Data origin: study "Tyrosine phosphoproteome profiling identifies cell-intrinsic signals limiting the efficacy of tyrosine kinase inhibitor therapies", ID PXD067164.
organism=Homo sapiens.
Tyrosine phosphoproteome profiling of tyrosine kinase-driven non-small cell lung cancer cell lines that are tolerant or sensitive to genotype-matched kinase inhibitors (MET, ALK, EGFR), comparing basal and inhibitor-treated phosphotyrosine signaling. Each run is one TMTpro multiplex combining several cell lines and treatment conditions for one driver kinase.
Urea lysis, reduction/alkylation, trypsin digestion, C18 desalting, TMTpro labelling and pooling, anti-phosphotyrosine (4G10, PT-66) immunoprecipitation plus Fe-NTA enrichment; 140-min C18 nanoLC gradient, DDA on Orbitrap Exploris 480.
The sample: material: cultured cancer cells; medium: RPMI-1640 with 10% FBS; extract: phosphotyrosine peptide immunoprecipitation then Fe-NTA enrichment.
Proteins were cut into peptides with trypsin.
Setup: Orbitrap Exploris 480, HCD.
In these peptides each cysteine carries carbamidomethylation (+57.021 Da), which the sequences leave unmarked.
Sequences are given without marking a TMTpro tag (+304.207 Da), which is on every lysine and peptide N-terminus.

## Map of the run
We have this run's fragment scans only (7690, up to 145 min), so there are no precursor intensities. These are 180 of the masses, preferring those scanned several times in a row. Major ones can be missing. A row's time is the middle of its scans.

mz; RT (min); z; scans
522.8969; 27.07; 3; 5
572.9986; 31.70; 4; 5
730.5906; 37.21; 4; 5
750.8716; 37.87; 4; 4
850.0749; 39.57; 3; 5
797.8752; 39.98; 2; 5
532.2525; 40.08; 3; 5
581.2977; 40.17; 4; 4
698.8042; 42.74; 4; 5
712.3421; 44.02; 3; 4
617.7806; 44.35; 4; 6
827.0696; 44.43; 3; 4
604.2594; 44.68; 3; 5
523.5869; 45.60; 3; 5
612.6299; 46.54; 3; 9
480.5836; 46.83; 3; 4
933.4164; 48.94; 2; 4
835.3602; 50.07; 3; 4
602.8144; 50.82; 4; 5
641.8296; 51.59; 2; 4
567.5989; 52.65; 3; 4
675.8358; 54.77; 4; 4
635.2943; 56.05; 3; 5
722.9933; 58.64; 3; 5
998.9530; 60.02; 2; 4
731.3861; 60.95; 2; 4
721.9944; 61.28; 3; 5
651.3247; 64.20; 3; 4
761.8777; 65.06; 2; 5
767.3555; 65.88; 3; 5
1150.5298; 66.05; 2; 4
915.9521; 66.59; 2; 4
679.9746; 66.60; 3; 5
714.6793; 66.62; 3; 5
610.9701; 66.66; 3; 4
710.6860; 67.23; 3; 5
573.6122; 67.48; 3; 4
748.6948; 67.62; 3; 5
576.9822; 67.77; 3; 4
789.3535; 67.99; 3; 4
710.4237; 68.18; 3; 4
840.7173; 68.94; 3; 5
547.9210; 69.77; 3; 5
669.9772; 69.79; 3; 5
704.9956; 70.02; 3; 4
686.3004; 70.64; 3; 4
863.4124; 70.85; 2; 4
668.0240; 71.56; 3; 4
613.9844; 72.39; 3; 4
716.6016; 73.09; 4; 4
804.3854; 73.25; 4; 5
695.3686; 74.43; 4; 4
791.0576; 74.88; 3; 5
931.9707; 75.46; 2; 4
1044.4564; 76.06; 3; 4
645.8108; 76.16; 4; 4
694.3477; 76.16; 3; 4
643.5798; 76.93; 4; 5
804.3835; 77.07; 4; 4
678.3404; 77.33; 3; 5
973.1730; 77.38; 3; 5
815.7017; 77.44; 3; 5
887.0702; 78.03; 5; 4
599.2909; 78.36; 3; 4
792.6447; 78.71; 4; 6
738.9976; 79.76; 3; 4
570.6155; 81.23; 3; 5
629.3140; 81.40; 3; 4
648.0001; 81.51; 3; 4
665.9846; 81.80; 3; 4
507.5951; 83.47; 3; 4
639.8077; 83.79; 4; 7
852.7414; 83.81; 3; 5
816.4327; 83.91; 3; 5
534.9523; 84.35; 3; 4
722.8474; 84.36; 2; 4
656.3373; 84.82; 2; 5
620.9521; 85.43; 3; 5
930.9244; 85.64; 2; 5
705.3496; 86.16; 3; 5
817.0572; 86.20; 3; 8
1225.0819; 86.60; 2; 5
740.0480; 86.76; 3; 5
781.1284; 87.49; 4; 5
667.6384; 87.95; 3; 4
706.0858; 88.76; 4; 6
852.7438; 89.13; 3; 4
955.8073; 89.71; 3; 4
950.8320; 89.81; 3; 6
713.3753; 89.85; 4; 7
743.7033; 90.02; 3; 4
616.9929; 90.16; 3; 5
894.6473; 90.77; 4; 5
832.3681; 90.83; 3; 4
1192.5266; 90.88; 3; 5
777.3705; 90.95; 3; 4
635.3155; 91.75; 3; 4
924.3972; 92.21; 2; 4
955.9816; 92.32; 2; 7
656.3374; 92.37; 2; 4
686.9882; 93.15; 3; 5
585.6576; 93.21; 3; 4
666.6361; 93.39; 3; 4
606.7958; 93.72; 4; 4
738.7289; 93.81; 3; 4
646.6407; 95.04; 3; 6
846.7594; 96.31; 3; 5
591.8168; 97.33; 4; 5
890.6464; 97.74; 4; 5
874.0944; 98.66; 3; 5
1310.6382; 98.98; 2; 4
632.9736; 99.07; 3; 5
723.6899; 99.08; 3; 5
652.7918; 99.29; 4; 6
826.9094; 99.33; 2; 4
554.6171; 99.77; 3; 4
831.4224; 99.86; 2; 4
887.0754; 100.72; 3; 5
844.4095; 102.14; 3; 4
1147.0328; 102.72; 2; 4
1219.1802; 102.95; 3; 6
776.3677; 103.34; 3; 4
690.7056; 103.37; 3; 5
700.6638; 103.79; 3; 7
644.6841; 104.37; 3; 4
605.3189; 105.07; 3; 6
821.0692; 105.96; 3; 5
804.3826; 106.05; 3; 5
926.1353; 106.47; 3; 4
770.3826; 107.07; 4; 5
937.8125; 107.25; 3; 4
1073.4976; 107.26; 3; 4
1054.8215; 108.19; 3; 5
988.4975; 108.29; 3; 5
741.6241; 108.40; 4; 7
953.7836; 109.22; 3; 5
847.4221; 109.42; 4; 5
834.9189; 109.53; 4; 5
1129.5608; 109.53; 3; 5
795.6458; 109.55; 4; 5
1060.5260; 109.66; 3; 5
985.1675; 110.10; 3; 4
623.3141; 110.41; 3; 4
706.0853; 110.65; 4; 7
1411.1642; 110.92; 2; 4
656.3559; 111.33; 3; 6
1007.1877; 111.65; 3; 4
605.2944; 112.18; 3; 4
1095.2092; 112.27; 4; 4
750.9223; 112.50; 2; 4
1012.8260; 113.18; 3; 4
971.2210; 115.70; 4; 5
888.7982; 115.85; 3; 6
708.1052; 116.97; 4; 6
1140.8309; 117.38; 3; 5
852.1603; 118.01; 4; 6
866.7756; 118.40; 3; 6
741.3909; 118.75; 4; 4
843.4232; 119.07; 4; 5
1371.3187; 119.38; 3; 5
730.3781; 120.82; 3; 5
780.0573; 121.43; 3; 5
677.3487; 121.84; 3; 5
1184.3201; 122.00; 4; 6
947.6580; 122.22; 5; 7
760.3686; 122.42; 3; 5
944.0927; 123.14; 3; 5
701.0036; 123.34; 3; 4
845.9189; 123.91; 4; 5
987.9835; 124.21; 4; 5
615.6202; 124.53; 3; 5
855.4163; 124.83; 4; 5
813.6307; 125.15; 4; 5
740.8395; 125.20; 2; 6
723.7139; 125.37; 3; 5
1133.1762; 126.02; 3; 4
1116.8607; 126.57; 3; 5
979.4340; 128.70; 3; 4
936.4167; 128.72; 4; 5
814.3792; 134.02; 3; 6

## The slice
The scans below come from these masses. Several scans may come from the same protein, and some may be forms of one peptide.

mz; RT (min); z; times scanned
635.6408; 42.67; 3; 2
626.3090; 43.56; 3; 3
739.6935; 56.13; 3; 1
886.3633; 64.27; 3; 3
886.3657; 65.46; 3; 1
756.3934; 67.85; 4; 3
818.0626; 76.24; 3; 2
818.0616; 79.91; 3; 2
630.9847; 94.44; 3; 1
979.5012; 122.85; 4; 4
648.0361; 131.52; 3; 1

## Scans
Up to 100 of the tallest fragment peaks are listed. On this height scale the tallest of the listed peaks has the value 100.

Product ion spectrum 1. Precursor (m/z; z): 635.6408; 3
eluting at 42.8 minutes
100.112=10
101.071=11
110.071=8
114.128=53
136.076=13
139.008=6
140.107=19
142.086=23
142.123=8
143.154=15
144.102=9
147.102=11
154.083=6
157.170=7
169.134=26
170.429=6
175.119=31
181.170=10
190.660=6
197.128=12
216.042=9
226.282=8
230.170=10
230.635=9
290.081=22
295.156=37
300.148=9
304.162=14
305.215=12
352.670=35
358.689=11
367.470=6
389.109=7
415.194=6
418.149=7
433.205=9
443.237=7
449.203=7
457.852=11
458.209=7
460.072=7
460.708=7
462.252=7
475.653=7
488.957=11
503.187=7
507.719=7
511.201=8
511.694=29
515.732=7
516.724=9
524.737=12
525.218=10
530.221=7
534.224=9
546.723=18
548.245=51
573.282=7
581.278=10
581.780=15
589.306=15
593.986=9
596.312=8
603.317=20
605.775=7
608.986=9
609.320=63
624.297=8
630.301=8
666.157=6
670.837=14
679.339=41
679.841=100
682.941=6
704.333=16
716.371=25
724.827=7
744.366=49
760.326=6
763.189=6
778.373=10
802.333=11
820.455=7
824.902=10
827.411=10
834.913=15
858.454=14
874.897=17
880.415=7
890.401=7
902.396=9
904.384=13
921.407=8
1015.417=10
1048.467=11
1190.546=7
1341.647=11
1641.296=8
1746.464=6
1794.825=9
Possible identities:
1. Y(+79.97)PVIQTDDERER - near certain
Protein: MARVEL domain-containing protein 2 (MARVELD2, Q8N4S9)
Peaks accounted for:
ion	m/z
b1	548.245
b3	744.366
y11^2	679.339
y4^2	295.156
y5^2	352.670
y1	175.119
a3	716.371
y5	704.333
y4	589.306
y2	304.162
imm Y	136.076
cleaved tag	305.215
y8^2	524.737
imm Q	101.071
y8	1048.467
y6-NH3	802.333
y9^2	581.278
y3^2	230.635
imm Y(ph)	216.042
y7-H2O	902.396
y8-H2O^2	515.732
internal DERE	530.221
y3-NH3	443.237
y7^2	460.708
internal ERE	415.194

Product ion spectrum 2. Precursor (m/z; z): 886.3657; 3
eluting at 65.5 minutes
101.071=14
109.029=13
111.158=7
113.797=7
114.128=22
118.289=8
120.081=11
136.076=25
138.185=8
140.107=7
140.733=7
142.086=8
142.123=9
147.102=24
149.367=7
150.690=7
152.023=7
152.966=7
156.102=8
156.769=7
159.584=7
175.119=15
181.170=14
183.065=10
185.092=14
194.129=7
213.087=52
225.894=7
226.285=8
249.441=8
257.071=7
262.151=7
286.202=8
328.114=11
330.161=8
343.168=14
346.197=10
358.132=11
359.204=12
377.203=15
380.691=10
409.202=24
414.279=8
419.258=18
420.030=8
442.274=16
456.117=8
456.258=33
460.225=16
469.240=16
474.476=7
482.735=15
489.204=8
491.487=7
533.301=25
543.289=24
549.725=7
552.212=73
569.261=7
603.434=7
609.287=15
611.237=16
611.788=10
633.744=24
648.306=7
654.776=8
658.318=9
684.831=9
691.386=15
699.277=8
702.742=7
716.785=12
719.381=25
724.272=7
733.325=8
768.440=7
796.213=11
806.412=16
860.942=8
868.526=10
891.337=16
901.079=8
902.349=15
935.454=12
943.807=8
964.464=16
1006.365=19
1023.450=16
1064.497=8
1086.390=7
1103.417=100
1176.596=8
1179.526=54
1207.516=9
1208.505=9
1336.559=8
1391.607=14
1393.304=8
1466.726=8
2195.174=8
Possible identities:
1. NNWSEEDPDYPDY(+79.97)SGSQNR - near certain
Protein: Transmembrane channel-like protein 5 (TMC5, Q6UXY8)
Peaks accounted for:
ion	m/z
y9	1103.417
y9^2	552.212
b7	1179.526
b2	533.301
imm Y	136.076
b3	719.381
y10^2	633.744
y8	1006.365
b1	419.258
y7	891.337
b4	806.412
y1	175.119
a3	691.386
b9	1391.607
imm Q	101.071
b5	935.454
internal DPD	328.114
b6	1064.497
internal PDY(+79.97)	456.117
y6	648.306
y9-NH3	1086.390

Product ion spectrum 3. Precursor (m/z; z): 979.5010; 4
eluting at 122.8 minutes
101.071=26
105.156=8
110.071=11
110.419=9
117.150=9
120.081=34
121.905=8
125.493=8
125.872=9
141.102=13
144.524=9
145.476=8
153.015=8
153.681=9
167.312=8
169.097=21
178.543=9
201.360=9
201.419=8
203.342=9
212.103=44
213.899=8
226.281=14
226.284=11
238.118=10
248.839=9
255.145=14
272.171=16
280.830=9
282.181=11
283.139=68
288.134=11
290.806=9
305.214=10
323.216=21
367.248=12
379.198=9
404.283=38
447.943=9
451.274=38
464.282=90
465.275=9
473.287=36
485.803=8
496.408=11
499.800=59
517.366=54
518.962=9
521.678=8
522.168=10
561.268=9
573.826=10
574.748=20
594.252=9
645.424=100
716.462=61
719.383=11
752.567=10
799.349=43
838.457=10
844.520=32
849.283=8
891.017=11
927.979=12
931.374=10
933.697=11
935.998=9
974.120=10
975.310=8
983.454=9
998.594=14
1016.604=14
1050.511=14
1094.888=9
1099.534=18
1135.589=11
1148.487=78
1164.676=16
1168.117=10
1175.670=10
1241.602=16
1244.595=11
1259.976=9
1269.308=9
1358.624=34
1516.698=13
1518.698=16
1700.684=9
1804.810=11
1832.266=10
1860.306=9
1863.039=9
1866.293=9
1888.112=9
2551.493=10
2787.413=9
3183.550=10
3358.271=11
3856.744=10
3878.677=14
Possible identities:
1. VIQAQTAFSANPANPAILSEASAPIPHDGNLY(+79.97)PR - very likely
Protein: Syntenin-1 (SDCBP, O00560)
Peaks accounted for:
ion	m/z
b3	645.424
y9	1148.487
internal ANP	283.139
b4	716.462
b2	517.366
y6	799.349
b1	404.283
imm F	120.081
y11	1358.624
b5	844.520
imm Q	101.071
y9^2	574.748
y20^2	1099.534
y2	272.171
b7	1016.604
b7-H2O	998.594
y2-NH3	255.145
y13	1516.698
internal PAI	282.181
imm H	110.071
cleaved tag	305.214

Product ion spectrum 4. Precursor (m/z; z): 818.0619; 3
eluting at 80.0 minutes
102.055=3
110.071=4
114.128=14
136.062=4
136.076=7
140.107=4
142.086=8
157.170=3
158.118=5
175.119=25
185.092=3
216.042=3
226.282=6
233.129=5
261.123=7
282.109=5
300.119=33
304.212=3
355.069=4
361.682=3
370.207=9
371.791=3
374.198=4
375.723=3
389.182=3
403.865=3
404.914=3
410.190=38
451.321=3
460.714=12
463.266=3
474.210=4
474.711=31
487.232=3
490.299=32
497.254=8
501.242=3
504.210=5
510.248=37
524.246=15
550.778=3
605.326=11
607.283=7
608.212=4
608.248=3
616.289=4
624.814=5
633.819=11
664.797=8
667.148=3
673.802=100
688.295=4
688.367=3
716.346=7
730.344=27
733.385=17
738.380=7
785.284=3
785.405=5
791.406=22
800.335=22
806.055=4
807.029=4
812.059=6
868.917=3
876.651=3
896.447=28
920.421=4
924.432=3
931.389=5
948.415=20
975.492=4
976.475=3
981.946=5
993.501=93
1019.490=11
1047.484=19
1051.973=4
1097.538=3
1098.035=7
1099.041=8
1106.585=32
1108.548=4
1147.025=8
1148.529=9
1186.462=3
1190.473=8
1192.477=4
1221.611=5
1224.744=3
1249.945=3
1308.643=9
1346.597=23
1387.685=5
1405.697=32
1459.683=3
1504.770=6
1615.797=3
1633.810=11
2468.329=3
Possible identities:
1. RY(+79.97)DEVPSDLPYQDTTIR - near certain
Protein: MARVEL domain-containing protein 2 (MARVELD2, Q8N4S9)
Peaks accounted for:
ion	m/z
b8^2	673.802
y8	993.501
b3^2	410.190
internal PSD	300.119
y12	1405.697
y9	1106.585
y4	490.299
b4^2	474.711
y7	896.447
b9^2	730.344
y1	175.119
b8	1346.597
b4	948.415
b5	1047.484
y6	733.385
b5^2	524.246
a5	1019.490
y5	605.326
y14	1633.810
y11	1308.643
b8-H2O^2	664.797
y8^2	497.254
imm Y	136.076
b7-H2O^2	607.283
internal PY	261.123
precursor-H2O^3	812.059
y13	1504.770
internal PY-CO	233.129
b4-NH3	931.389
internal PSD-H2O	282.109
y10	1221.611
internal PYQD	504.210
y12-H2O	1387.685
b13^2	981.946
precursor-H3PO4^3	785.405
y8-H2O	975.492
b7^2	616.289
a4	920.421
internal PS	185.092
imm Y(ph)	216.042
internal PYQ	389.182
b9	1459.683
b12^2	924.432
y8-NH3	976.475
y14-H2O	1615.797
imm E	102.055

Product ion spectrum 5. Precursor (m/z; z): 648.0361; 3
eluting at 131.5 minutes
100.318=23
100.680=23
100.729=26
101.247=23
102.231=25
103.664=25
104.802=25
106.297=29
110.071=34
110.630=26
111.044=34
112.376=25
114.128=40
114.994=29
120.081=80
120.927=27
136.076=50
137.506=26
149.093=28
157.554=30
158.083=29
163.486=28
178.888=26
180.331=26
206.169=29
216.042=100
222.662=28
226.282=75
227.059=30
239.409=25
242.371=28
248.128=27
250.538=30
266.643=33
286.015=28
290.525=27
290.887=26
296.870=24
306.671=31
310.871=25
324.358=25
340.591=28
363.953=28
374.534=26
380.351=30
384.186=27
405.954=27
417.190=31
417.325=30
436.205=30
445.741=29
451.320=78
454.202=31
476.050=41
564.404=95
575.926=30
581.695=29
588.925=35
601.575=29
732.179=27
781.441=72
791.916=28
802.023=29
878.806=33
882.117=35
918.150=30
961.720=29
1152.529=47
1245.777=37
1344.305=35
Possible identities:
1. FDTIY(+79.97)QILLK - toss-up
Protein: E3 ubiquitin/ISG15 ligase TRIM25 (TRIM25, Q14258), if the peptide is right
Peaks accounted for:
ion	m/z
imm Y(ph)	216.042
y2	564.404
imm F	120.081
y1	451.320
b4	781.441
imm Y	136.076
b6	1152.529

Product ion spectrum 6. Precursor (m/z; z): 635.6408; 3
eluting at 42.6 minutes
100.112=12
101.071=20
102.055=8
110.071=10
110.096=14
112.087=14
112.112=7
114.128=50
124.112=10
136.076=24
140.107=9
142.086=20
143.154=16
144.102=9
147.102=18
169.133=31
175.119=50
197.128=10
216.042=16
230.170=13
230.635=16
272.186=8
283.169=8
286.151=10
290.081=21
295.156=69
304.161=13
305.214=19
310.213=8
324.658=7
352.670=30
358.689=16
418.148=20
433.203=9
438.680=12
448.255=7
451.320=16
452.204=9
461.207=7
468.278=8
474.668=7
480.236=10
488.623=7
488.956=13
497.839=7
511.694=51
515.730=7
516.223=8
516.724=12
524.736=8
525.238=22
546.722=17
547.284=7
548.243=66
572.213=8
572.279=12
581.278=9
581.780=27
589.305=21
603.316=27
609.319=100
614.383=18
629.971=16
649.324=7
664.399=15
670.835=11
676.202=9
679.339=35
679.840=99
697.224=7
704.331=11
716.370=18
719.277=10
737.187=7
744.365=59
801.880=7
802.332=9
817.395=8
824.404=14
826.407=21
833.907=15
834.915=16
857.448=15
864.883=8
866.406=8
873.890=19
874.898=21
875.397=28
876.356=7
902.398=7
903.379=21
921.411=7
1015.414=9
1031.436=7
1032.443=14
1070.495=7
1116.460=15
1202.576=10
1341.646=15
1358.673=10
The same precursor as scan 1 and at about the same time. The peaks in common include scan 1's y3^2, y4, y4^2, y5, y5^2, y8^2, y9^2 and y11^2.
Possible identities:
1. Y(+79.97)PVIQTDDERER - near certain
Protein: MARVEL domain-containing protein 2 (MARVELD2, Q8N4S9)
Peaks accounted for:
ion	m/z
y4^2	295.156
b1	548.243
b3	744.365
y1	175.119
y11^2	679.339
y5^2	352.670
imm Y	136.076
y4	589.305
y7-NH3	903.379
imm Q	101.071
cleaved tag	305.214
a3	716.370
y3^2	230.635
imm Y(ph)	216.042
b4	857.448
imm R-NH3	112.087
y2	304.161
y4-NH3	572.279
y5	704.331
y2-H2O	286.151
y9^2	581.278
y6-NH3	802.332
imm E	102.055
y8-NH3^2	516.223
internal PVI	310.213
y8^2	524.736
y7-H2O	902.398
y8-H2O^2	515.730
y8-NH3	1031.436

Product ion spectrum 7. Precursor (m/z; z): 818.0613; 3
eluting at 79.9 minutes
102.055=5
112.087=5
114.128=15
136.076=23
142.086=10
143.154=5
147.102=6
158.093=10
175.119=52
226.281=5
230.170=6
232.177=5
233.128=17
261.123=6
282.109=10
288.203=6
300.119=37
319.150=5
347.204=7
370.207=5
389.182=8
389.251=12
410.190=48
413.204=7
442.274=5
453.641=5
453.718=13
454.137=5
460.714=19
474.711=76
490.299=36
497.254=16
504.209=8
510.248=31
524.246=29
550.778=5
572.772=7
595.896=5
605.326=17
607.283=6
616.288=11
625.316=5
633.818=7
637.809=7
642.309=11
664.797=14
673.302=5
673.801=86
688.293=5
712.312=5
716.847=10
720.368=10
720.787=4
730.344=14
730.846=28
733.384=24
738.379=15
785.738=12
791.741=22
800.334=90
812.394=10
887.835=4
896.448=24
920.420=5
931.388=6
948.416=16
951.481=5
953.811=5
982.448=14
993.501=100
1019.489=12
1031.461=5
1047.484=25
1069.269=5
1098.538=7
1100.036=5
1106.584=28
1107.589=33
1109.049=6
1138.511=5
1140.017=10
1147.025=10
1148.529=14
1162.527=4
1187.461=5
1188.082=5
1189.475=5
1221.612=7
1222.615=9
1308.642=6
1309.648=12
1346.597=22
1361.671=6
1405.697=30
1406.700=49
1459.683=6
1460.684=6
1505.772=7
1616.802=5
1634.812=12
Same precursor as scan 4 and at about the same time. Shared peaks include that scan's y6, y7, y8, y8^2, y9, y10, y11 and y12.
Possible identities:
1. RY(+79.97)DEVPSDLPYQDTTIR - near certain
Protein: MARVEL domain-containing protein 2 (MARVELD2, Q8N4S9)
Peaks accounted for:
ion	m/z
y8	993.501
b8^2	673.801
b4^2	474.711
y1	175.119
y12 M+1	1406.700
b3^2	410.190
internal PSD	300.119
y4	490.299
y9 M+1	1107.589
y12	1405.697
b5^2	524.246
y9	1106.584
b5	1047.484
y6	733.384
y7	896.448
imm Y	136.076
b8	1346.597
y5	605.326
internal PY-CO	233.128
b4	948.416
y8^2	497.254
b8-H2O^2	664.797
b9^2	730.344
y3	389.251
a5	1019.489
b7^2	616.288
precursor-NH3^3	812.394
y1-NH3	158.093
internal PSD-H2O	282.109
y10 M+1	1222.615
internal PYQ	389.182
internal PYQD	504.209
b6^2	572.772
y10	1221.612
internal EVPS	413.204
b7-H2O^2	607.283
b4-NH3	931.388
b9 M+1	1460.684
y11	1308.642
b9	1459.683
y2	288.203
internal PY	261.123
a4	920.420
imm R-NH3	112.087
imm E	102.055

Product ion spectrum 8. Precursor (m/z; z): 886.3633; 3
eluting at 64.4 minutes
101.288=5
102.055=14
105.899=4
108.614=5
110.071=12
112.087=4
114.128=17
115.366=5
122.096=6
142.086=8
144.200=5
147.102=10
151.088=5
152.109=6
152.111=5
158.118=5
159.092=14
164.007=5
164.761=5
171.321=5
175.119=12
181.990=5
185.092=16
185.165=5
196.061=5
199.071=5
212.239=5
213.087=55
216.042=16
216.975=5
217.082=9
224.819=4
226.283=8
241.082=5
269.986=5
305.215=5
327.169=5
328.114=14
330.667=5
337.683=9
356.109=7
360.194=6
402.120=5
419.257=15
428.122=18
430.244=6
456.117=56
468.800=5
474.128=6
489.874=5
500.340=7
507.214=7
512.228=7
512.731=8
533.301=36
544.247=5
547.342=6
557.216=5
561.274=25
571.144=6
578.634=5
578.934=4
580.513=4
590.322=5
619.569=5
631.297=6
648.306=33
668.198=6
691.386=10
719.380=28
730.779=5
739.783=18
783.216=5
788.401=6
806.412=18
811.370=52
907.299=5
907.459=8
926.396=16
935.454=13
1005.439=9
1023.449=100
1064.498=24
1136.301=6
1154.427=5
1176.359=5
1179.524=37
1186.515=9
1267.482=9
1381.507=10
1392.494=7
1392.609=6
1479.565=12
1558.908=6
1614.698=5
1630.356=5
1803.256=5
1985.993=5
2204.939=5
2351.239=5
The same precursor as scan 2. A modification may sit on another residue here, which would move the fragments between the two sites. Shared peaks include that scan's b2, b3, b4, b5, b6, b7, y1 and y6.
Possible identities:
1. NNWSEEDPDY(+79.97)PDYSGSQNR - near certain
Protein: Transmembrane channel-like protein 5 (TMC5, Q6UXY8)
Peaks accounted for:
ion	m/z
y9	1023.449
internal PDY(+79.97)	456.117
internal DP	213.087
y7	811.370
b7	1179.524
b2	533.301
y6	648.306
b3	719.380
y5	561.274
b6	1064.498
b4	806.412
y12^2	739.783
internal DP-CO	185.092
y8	926.396
imm Y(ph)	216.042
b1	419.257
imm W	159.092
imm E	102.055
internal DPD	328.114
b5	935.454
y1	175.119
y11	1381.507
a3	691.386
internal SE	217.082
y9-H2O	1005.439
a5	907.459
y9^2 M+1	512.731
y9^2	512.228
b4-H2O	788.401
internal DPDY(+79.97)	571.144
internal PDY(+79.97)PD	668.198
internal SE-H2O	199.071
y5-NH3	544.247
y12-H2O^2	730.779
cleaved tag	305.215
imm R-NH3	112.087

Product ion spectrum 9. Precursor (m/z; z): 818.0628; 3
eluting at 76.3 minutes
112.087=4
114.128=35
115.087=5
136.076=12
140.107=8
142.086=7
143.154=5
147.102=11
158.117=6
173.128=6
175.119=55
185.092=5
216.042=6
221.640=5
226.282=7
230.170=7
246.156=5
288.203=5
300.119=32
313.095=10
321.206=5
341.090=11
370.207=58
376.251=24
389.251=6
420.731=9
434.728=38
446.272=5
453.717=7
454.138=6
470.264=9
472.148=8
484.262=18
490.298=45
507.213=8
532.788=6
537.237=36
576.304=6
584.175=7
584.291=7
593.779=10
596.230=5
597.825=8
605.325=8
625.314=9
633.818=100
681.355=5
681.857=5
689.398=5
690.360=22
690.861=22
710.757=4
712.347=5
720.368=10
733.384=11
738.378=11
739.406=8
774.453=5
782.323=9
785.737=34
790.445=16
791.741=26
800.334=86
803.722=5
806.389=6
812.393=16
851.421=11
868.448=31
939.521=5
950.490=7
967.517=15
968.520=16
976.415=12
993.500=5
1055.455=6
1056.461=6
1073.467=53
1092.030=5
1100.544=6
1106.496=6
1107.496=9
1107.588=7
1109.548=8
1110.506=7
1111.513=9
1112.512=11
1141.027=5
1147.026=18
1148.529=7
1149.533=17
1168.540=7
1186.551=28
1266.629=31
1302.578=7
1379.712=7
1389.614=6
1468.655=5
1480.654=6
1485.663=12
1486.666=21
The same precursor as scan 4, but 4 min earlier. A modification may sit on another residue here, which would move the fragments between the two sites. The peaks in common include that scan's y1, y4, y5 and y6.
Possible identities:
1. RYDEVPSDLPY(+79.97)QDTTIR - near certain
Protein: MARVEL domain-containing protein 2 (MARVELD2, Q8N4S9)
Peaks accounted for:
ion	m/z
b8^2	633.818
b3^2	370.207
y1	175.119
y8	1073.467
y4	490.298
b4^2	434.728
y8^2	537.237
internal PSD	300.119
b4	868.448
b8	1266.629
y9	1186.551
b9^2 M+1	690.861
b9^2	690.360
y12 M+1	1486.666
b5^2	484.262
b5 M+1	968.520
precursor-NH3^3	812.393
b5	967.517
imm Y	136.076
y7	976.415
y12	1485.663
y6	733.384
internal PY(+79.97)	341.090
b4-NH3	851.421
internal PY(+79.97)-CO	313.095
y9^2	593.779
y5	605.325
b3	739.406
internal PY(+79.97)QD	584.175
b9	1379.712
y9-H2O	1168.540
b5-NH3	950.490
b7^2	576.304
y3	389.251
y8-H2O	1055.455
y8-H2O M+1	1056.461
b6^2	532.788
imm Y(ph)	216.042
y2	288.203
internal PS	185.092
b9-H2O^2 M+1	681.857
a5	939.521
b9-H2O^2	681.355
imm R-NH3	112.087

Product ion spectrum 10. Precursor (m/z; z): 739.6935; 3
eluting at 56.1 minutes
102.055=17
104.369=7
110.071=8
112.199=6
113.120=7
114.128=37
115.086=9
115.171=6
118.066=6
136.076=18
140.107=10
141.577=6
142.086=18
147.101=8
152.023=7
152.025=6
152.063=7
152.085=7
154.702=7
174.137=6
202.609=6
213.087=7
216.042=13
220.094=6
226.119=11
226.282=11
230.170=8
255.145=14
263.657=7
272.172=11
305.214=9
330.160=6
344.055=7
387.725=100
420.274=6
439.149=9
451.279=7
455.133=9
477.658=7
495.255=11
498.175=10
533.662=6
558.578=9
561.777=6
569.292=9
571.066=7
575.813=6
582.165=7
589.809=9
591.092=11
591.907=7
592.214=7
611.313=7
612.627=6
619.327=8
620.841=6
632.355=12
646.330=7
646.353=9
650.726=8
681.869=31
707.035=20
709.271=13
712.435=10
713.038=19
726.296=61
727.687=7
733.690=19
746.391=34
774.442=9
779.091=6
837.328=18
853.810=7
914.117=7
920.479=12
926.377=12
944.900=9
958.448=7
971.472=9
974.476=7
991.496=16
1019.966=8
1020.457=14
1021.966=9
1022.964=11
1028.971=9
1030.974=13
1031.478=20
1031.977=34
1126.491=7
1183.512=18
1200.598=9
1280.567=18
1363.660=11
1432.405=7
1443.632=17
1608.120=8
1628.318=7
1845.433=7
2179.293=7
Possible identities:
1. TRPDYPGSLAEPNY(+79.97)PR - near certain
Protein: Transmembrane channel-like protein 5 (TMC5, Q6UXY8)
Peaks accounted for:
ion	m/z
b4^2	387.725
y5	726.296
b11^2	746.391
b10^2	681.869
precursor-H3PO4^3	707.035
precursor-H2O^3	733.690
y6-H2O	837.328
y10	1183.512
imm Y	136.076
y11	1280.567
imm E	102.055
y12	1443.632
y2-NH3	255.145
y5-NH3	709.271
imm Y(ph)	216.042
b5-NH3	920.479
y7	926.377
y2	272.172
y3-NH3	498.175
internal PNY(+79.97)	455.133
b4	774.442
b8^2	589.809
cleaved tag	305.214
b9^2	646.353
y9	1126.491

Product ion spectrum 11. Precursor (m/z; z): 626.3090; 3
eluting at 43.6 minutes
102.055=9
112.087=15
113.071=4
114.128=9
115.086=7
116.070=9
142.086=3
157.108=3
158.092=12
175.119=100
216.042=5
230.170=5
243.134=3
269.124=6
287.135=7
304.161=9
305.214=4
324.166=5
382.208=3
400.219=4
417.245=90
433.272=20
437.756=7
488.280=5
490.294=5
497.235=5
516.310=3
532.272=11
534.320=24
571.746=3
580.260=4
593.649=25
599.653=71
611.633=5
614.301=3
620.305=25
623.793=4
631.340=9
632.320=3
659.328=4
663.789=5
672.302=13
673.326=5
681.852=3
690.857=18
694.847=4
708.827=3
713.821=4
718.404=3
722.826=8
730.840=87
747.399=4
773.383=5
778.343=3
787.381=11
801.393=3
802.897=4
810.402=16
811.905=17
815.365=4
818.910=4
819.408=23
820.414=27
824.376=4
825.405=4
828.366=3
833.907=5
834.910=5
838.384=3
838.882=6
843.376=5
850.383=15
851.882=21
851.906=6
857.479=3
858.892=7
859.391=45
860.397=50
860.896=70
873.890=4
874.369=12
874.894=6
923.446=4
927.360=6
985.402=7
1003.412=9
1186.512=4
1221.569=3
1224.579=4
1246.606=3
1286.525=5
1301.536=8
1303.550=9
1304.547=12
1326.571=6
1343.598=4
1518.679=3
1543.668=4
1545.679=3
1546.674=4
Possible identities:
1. QTPSREY(+79.97)VDLER - near certain
Protein: Core-binding factor subunit beta (CBFB, Q13951)
Peaks accounted for:
ion	m/z
y1	175.119
y3	417.245
b9^2	730.840
precursor-H2O^3	620.305
precursor-H3PO4^3	593.649
b2	534.320
b1	433.272
imm R-NH3	112.087
y10^2	672.302
y1-NH3	158.092
y6	874.369
b10^2	787.381
y4	532.272
y2	304.161
imm E	102.055
y5	631.340
y7	1003.412
y11^2	722.826
y2-NH3	287.135
b5^2	437.756
y7-H2O	985.402
y10-NH3	1326.571
b11^2	851.906
y10-NH3^2	663.789
b8^2	673.326
imm Y(ph)	216.042
y11-H2O^2	713.821
y3-NH3	400.219
b7^2	623.793
y10	1343.598
cleaved tag	305.214
y8^2	580.260
b2-H2O	516.310
internal LE	243.134
b5-NH3	857.479
y8-NH3^2	571.746
b4	718.404
y1-H2O	157.108

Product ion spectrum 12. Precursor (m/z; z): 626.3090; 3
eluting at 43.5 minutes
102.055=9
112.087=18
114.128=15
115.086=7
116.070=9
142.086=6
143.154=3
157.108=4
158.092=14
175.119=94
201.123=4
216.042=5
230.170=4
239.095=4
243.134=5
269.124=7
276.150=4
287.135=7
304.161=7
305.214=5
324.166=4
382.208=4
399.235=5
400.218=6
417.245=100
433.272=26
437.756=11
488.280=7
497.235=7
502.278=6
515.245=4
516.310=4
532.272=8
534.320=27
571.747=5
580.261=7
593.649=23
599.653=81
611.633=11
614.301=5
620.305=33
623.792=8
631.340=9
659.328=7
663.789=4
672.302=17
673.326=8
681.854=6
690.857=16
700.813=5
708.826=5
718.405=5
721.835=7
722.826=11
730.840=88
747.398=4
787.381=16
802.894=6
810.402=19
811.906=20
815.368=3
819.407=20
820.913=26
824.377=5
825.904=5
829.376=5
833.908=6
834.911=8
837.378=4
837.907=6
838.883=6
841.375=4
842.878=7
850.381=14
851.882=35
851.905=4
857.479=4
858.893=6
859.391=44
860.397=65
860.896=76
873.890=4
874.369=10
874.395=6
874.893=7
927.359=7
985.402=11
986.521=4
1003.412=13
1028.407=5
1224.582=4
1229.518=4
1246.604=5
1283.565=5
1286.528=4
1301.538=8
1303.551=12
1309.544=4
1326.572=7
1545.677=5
Same precursor as scan 11 and at about the same time. The peaks in common include scan 11's y3, y4, y5, y6, y7, y8^2, y10^2 and y11^2.
Possible identities:
1. QTPSREY(+79.97)VDLER - near certain
Protein: Core-binding factor subunit beta (CBFB, Q13951)
Peaks accounted for:
ion	m/z
y3	417.245
y1	175.119
b9^2	730.840
precursor-H2O^3	620.305
b2	534.320
b1	433.272
precursor-H3PO4^3	593.649
imm R-NH3	112.087
y10^2	672.302
b10^2	787.381
y1-NH3	158.092
y7	1003.412
b5^2	437.756
y11^2	722.826
y7-H2O	985.402
y6	874.369
imm E	102.055
y5	631.340
b7^2	623.792
b8^2	673.326
y4	532.272
y2-NH3	287.135
y2	304.161
b9-H2O^2	721.835
y10-NH3	1326.572
y8^2	580.261
b6^2	502.278
y3-NH3	400.218
b4	718.405
imm Y(ph)	216.042
internal LE	243.134
y3-H2O	399.235
cleaved tag	305.214
y8-NH3^2	571.747
y9-NH3	1229.518
b2-H2O	516.310
b6-NH3	986.521
y1-H2O	157.108
b11^2	851.905
y10-NH3^2	663.789
y4-NH3	515.245
b5-NH3	857.479

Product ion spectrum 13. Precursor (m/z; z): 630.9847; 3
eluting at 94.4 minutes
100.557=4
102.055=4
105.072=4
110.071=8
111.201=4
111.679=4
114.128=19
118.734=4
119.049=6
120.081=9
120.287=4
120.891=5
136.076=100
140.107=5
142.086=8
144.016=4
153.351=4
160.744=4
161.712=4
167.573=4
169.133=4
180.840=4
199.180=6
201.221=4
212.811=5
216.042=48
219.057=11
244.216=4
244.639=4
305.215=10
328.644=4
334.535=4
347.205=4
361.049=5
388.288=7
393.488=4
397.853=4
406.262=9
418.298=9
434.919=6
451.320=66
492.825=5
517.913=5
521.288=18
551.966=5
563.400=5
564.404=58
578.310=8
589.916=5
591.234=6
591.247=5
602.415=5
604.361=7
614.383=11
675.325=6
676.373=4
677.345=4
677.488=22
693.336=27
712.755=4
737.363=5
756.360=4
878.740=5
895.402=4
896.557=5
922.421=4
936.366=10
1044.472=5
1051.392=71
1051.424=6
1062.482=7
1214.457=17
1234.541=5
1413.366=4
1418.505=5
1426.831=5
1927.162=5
Possible identities:
1. TDGDY(+79.97)DYLIK - near certain
Protein: Ras-related protein Rab-27B (RAB27B, O00194)
Peaks accounted for:
ion	m/z
imm Y	136.076
b6	1051.392
y1	451.320
y2	564.404
imm Y(ph)	216.042
b4	693.336
y3	677.488
b2	521.288
b7	1214.457
cleaved tag	305.215
b5	936.366
b1	406.262
b3	578.310
b4-H2O	675.325

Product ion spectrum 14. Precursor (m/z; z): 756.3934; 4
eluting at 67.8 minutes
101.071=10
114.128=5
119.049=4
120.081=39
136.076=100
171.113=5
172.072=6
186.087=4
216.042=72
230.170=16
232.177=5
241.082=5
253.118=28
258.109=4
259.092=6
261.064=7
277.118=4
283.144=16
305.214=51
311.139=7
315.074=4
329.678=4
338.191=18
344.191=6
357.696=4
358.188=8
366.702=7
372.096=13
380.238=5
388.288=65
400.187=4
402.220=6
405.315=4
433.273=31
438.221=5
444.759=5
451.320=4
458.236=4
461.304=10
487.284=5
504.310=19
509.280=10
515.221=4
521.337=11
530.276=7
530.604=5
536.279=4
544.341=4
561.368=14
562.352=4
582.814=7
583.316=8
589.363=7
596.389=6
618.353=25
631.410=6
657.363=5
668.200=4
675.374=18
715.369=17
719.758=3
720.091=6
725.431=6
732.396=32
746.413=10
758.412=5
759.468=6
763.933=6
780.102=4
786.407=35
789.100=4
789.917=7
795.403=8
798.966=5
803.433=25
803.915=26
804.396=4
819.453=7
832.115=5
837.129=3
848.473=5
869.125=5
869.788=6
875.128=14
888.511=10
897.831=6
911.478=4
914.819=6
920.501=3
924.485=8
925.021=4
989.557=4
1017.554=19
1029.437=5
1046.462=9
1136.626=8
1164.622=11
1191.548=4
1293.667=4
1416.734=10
Possible identities:
1. QANGGAY(+79.97)QKPTKQEEFYA - near certain
Protein: Syndecan-1 (SDC1, P18827)
Peaks accounted for:
ion	m/z
imm Y	136.076
imm Y(ph)	216.042
cleaved tag	305.214
imm F	120.081
b6-NH3	786.407
b5	732.396
b1	433.273
y2	253.118
b9^2	803.915
b3	618.353
b6	803.433
b2	504.310
internal PTKQEE	1017.554
b4	675.374
b5-NH3	715.369
internal FY-CO	283.144
b15^3	875.128
internal QK	561.368
internal Y(+79.97)Q	372.096
y9	1416.734
b12^3	746.413
internal PTKQE	888.511
imm Q	101.071
b7	1046.462
b9-NH3^2	795.403
internal FY	311.139
internal KQEE	819.453
internal KPT	631.410
internal EE	259.092
internal QKPT	759.468
internal NG	172.072
internal EE-H2O	241.082
b7-NH3	1029.437
b2-NH3	487.284
b14^3	832.115
b4-H2O	657.363
internal Y(+79.97)QK	804.396
internal AY(+79.97)	315.074
b13^3	789.100
internal EF	277.118
internal QE	258.109
y10^2	925.021
y3	400.187
internal AN	186.087

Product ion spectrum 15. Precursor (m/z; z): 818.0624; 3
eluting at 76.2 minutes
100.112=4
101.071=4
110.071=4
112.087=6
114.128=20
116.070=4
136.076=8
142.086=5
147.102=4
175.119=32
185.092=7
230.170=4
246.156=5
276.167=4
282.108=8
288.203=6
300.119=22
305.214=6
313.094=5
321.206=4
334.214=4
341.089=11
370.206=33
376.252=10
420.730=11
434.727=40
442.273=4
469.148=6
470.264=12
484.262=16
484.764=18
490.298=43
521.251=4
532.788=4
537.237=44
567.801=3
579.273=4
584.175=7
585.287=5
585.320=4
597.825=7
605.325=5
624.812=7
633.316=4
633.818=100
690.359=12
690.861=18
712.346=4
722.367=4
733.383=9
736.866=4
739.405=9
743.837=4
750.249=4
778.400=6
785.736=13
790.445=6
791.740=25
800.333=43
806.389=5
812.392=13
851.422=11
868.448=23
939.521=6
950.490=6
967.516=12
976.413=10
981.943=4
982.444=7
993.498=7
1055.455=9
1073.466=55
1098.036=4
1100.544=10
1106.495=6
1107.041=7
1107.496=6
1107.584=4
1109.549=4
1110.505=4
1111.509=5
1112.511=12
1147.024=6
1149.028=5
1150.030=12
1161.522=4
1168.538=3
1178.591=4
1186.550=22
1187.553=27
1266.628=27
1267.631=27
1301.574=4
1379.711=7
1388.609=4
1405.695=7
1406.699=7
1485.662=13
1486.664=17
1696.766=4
Same precursor as scan 9 and at about the same time. The peaks in common include that scan's y4, y5, y6, y7, y8, y8^2, y9 and y12.
Possible identities:
1. RYDEVPSDLPY(+79.97)QDTTIR - near certain
Protein: MARVEL domain-containing protein 2 (MARVELD2, Q8N4S9)
Peaks accounted for:
ion	m/z
b8^2	633.818
y8	1073.466
y8^2	537.237
y4	490.298
b4^2	434.727
b3^2	370.206
y1	175.119
y9 M+1	1187.553
b8 M+1	1267.631
b8	1266.628
b4	868.448
internal PSD	300.119
y9	1186.550
b9^2 M+1	690.861
b5^2 M+1	484.764
y12 M+1	1486.664
b5^2	484.262
y12	1485.662
precursor-NH3^3	812.392
b5	967.516
b9^2	690.359
internal PY(+79.97)	341.089
b4-NH3	851.422
y7	976.413
b3	739.405
y6	733.383
y8-H2O	1055.455
imm Y	136.076
internal PSD-H2O	282.108
b8-H2O^2	624.812
b13^2 M+1	982.444
b9	1379.711
internal PS	185.092
internal PY(+79.97)QD	584.175
imm R-NH3	112.087
cleaved tag	305.214
a5	939.521
y2	288.203
b5-NH3	950.490
internal PY(+79.97)Q	469.148
y5	605.325
internal PY(+79.97)-CO	313.094
y10	1301.574
b13^2	981.943
b6^2	532.788
imm Q	101.071
y11	1388.609
y9-H2O	1168.538

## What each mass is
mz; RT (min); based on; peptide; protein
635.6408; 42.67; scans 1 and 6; Y(+79.97)PVIQTDDERER; MARVELD2
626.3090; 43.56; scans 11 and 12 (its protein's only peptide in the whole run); QTPSREY(+79.97)VDLER; CBFB (rests on one peptide)
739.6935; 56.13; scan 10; TRPDYPGSLAEPNY(+79.97)PR; TMC5
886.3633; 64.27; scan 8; NNWSEEDPDY(+79.97)PDYSGSQNR; TMC5
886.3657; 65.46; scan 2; NNWSEEDPDYPDY(+79.97)SGSQNR; TMC5
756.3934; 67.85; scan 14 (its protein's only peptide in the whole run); QANGGAY(+79.97)QKPTKQEEFYA; SDC1 (rests on one peptide)
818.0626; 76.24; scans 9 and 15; RYDEVPSDLPY(+79.97)QDTTIR; MARVELD2
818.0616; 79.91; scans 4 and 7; RY(+79.97)DEVPSDLPYQDTTIR; MARVELD2
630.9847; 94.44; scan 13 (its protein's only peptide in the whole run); TDGDY(+79.97)DYLIK; RAB27B (rests on one peptide)
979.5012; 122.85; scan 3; VIQAQTAFSANPANPAILSEASAPIPHDGNLY(+79.97)PR; SDCBP
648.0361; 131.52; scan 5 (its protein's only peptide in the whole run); FDTIY(+79.97)QILLK (only a guess); TRIM25, if the peptide is right (rests on one peptide)

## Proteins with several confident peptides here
- Scans 1, 4, 6, 7, 9 and 15: 2 peptides of MARVEL domain-containing protein 2 (MARVELD2, Q8N4S9). These scans cover residues 13-29 and 446-457 of its 558 residues.
- Scans 2, 8 and 10: 2 peptides of Transmembrane channel-like protein 5 (TMC5, Q6UXY8). These scans cover residues 7-25 and 61-76 of its 1006 residues.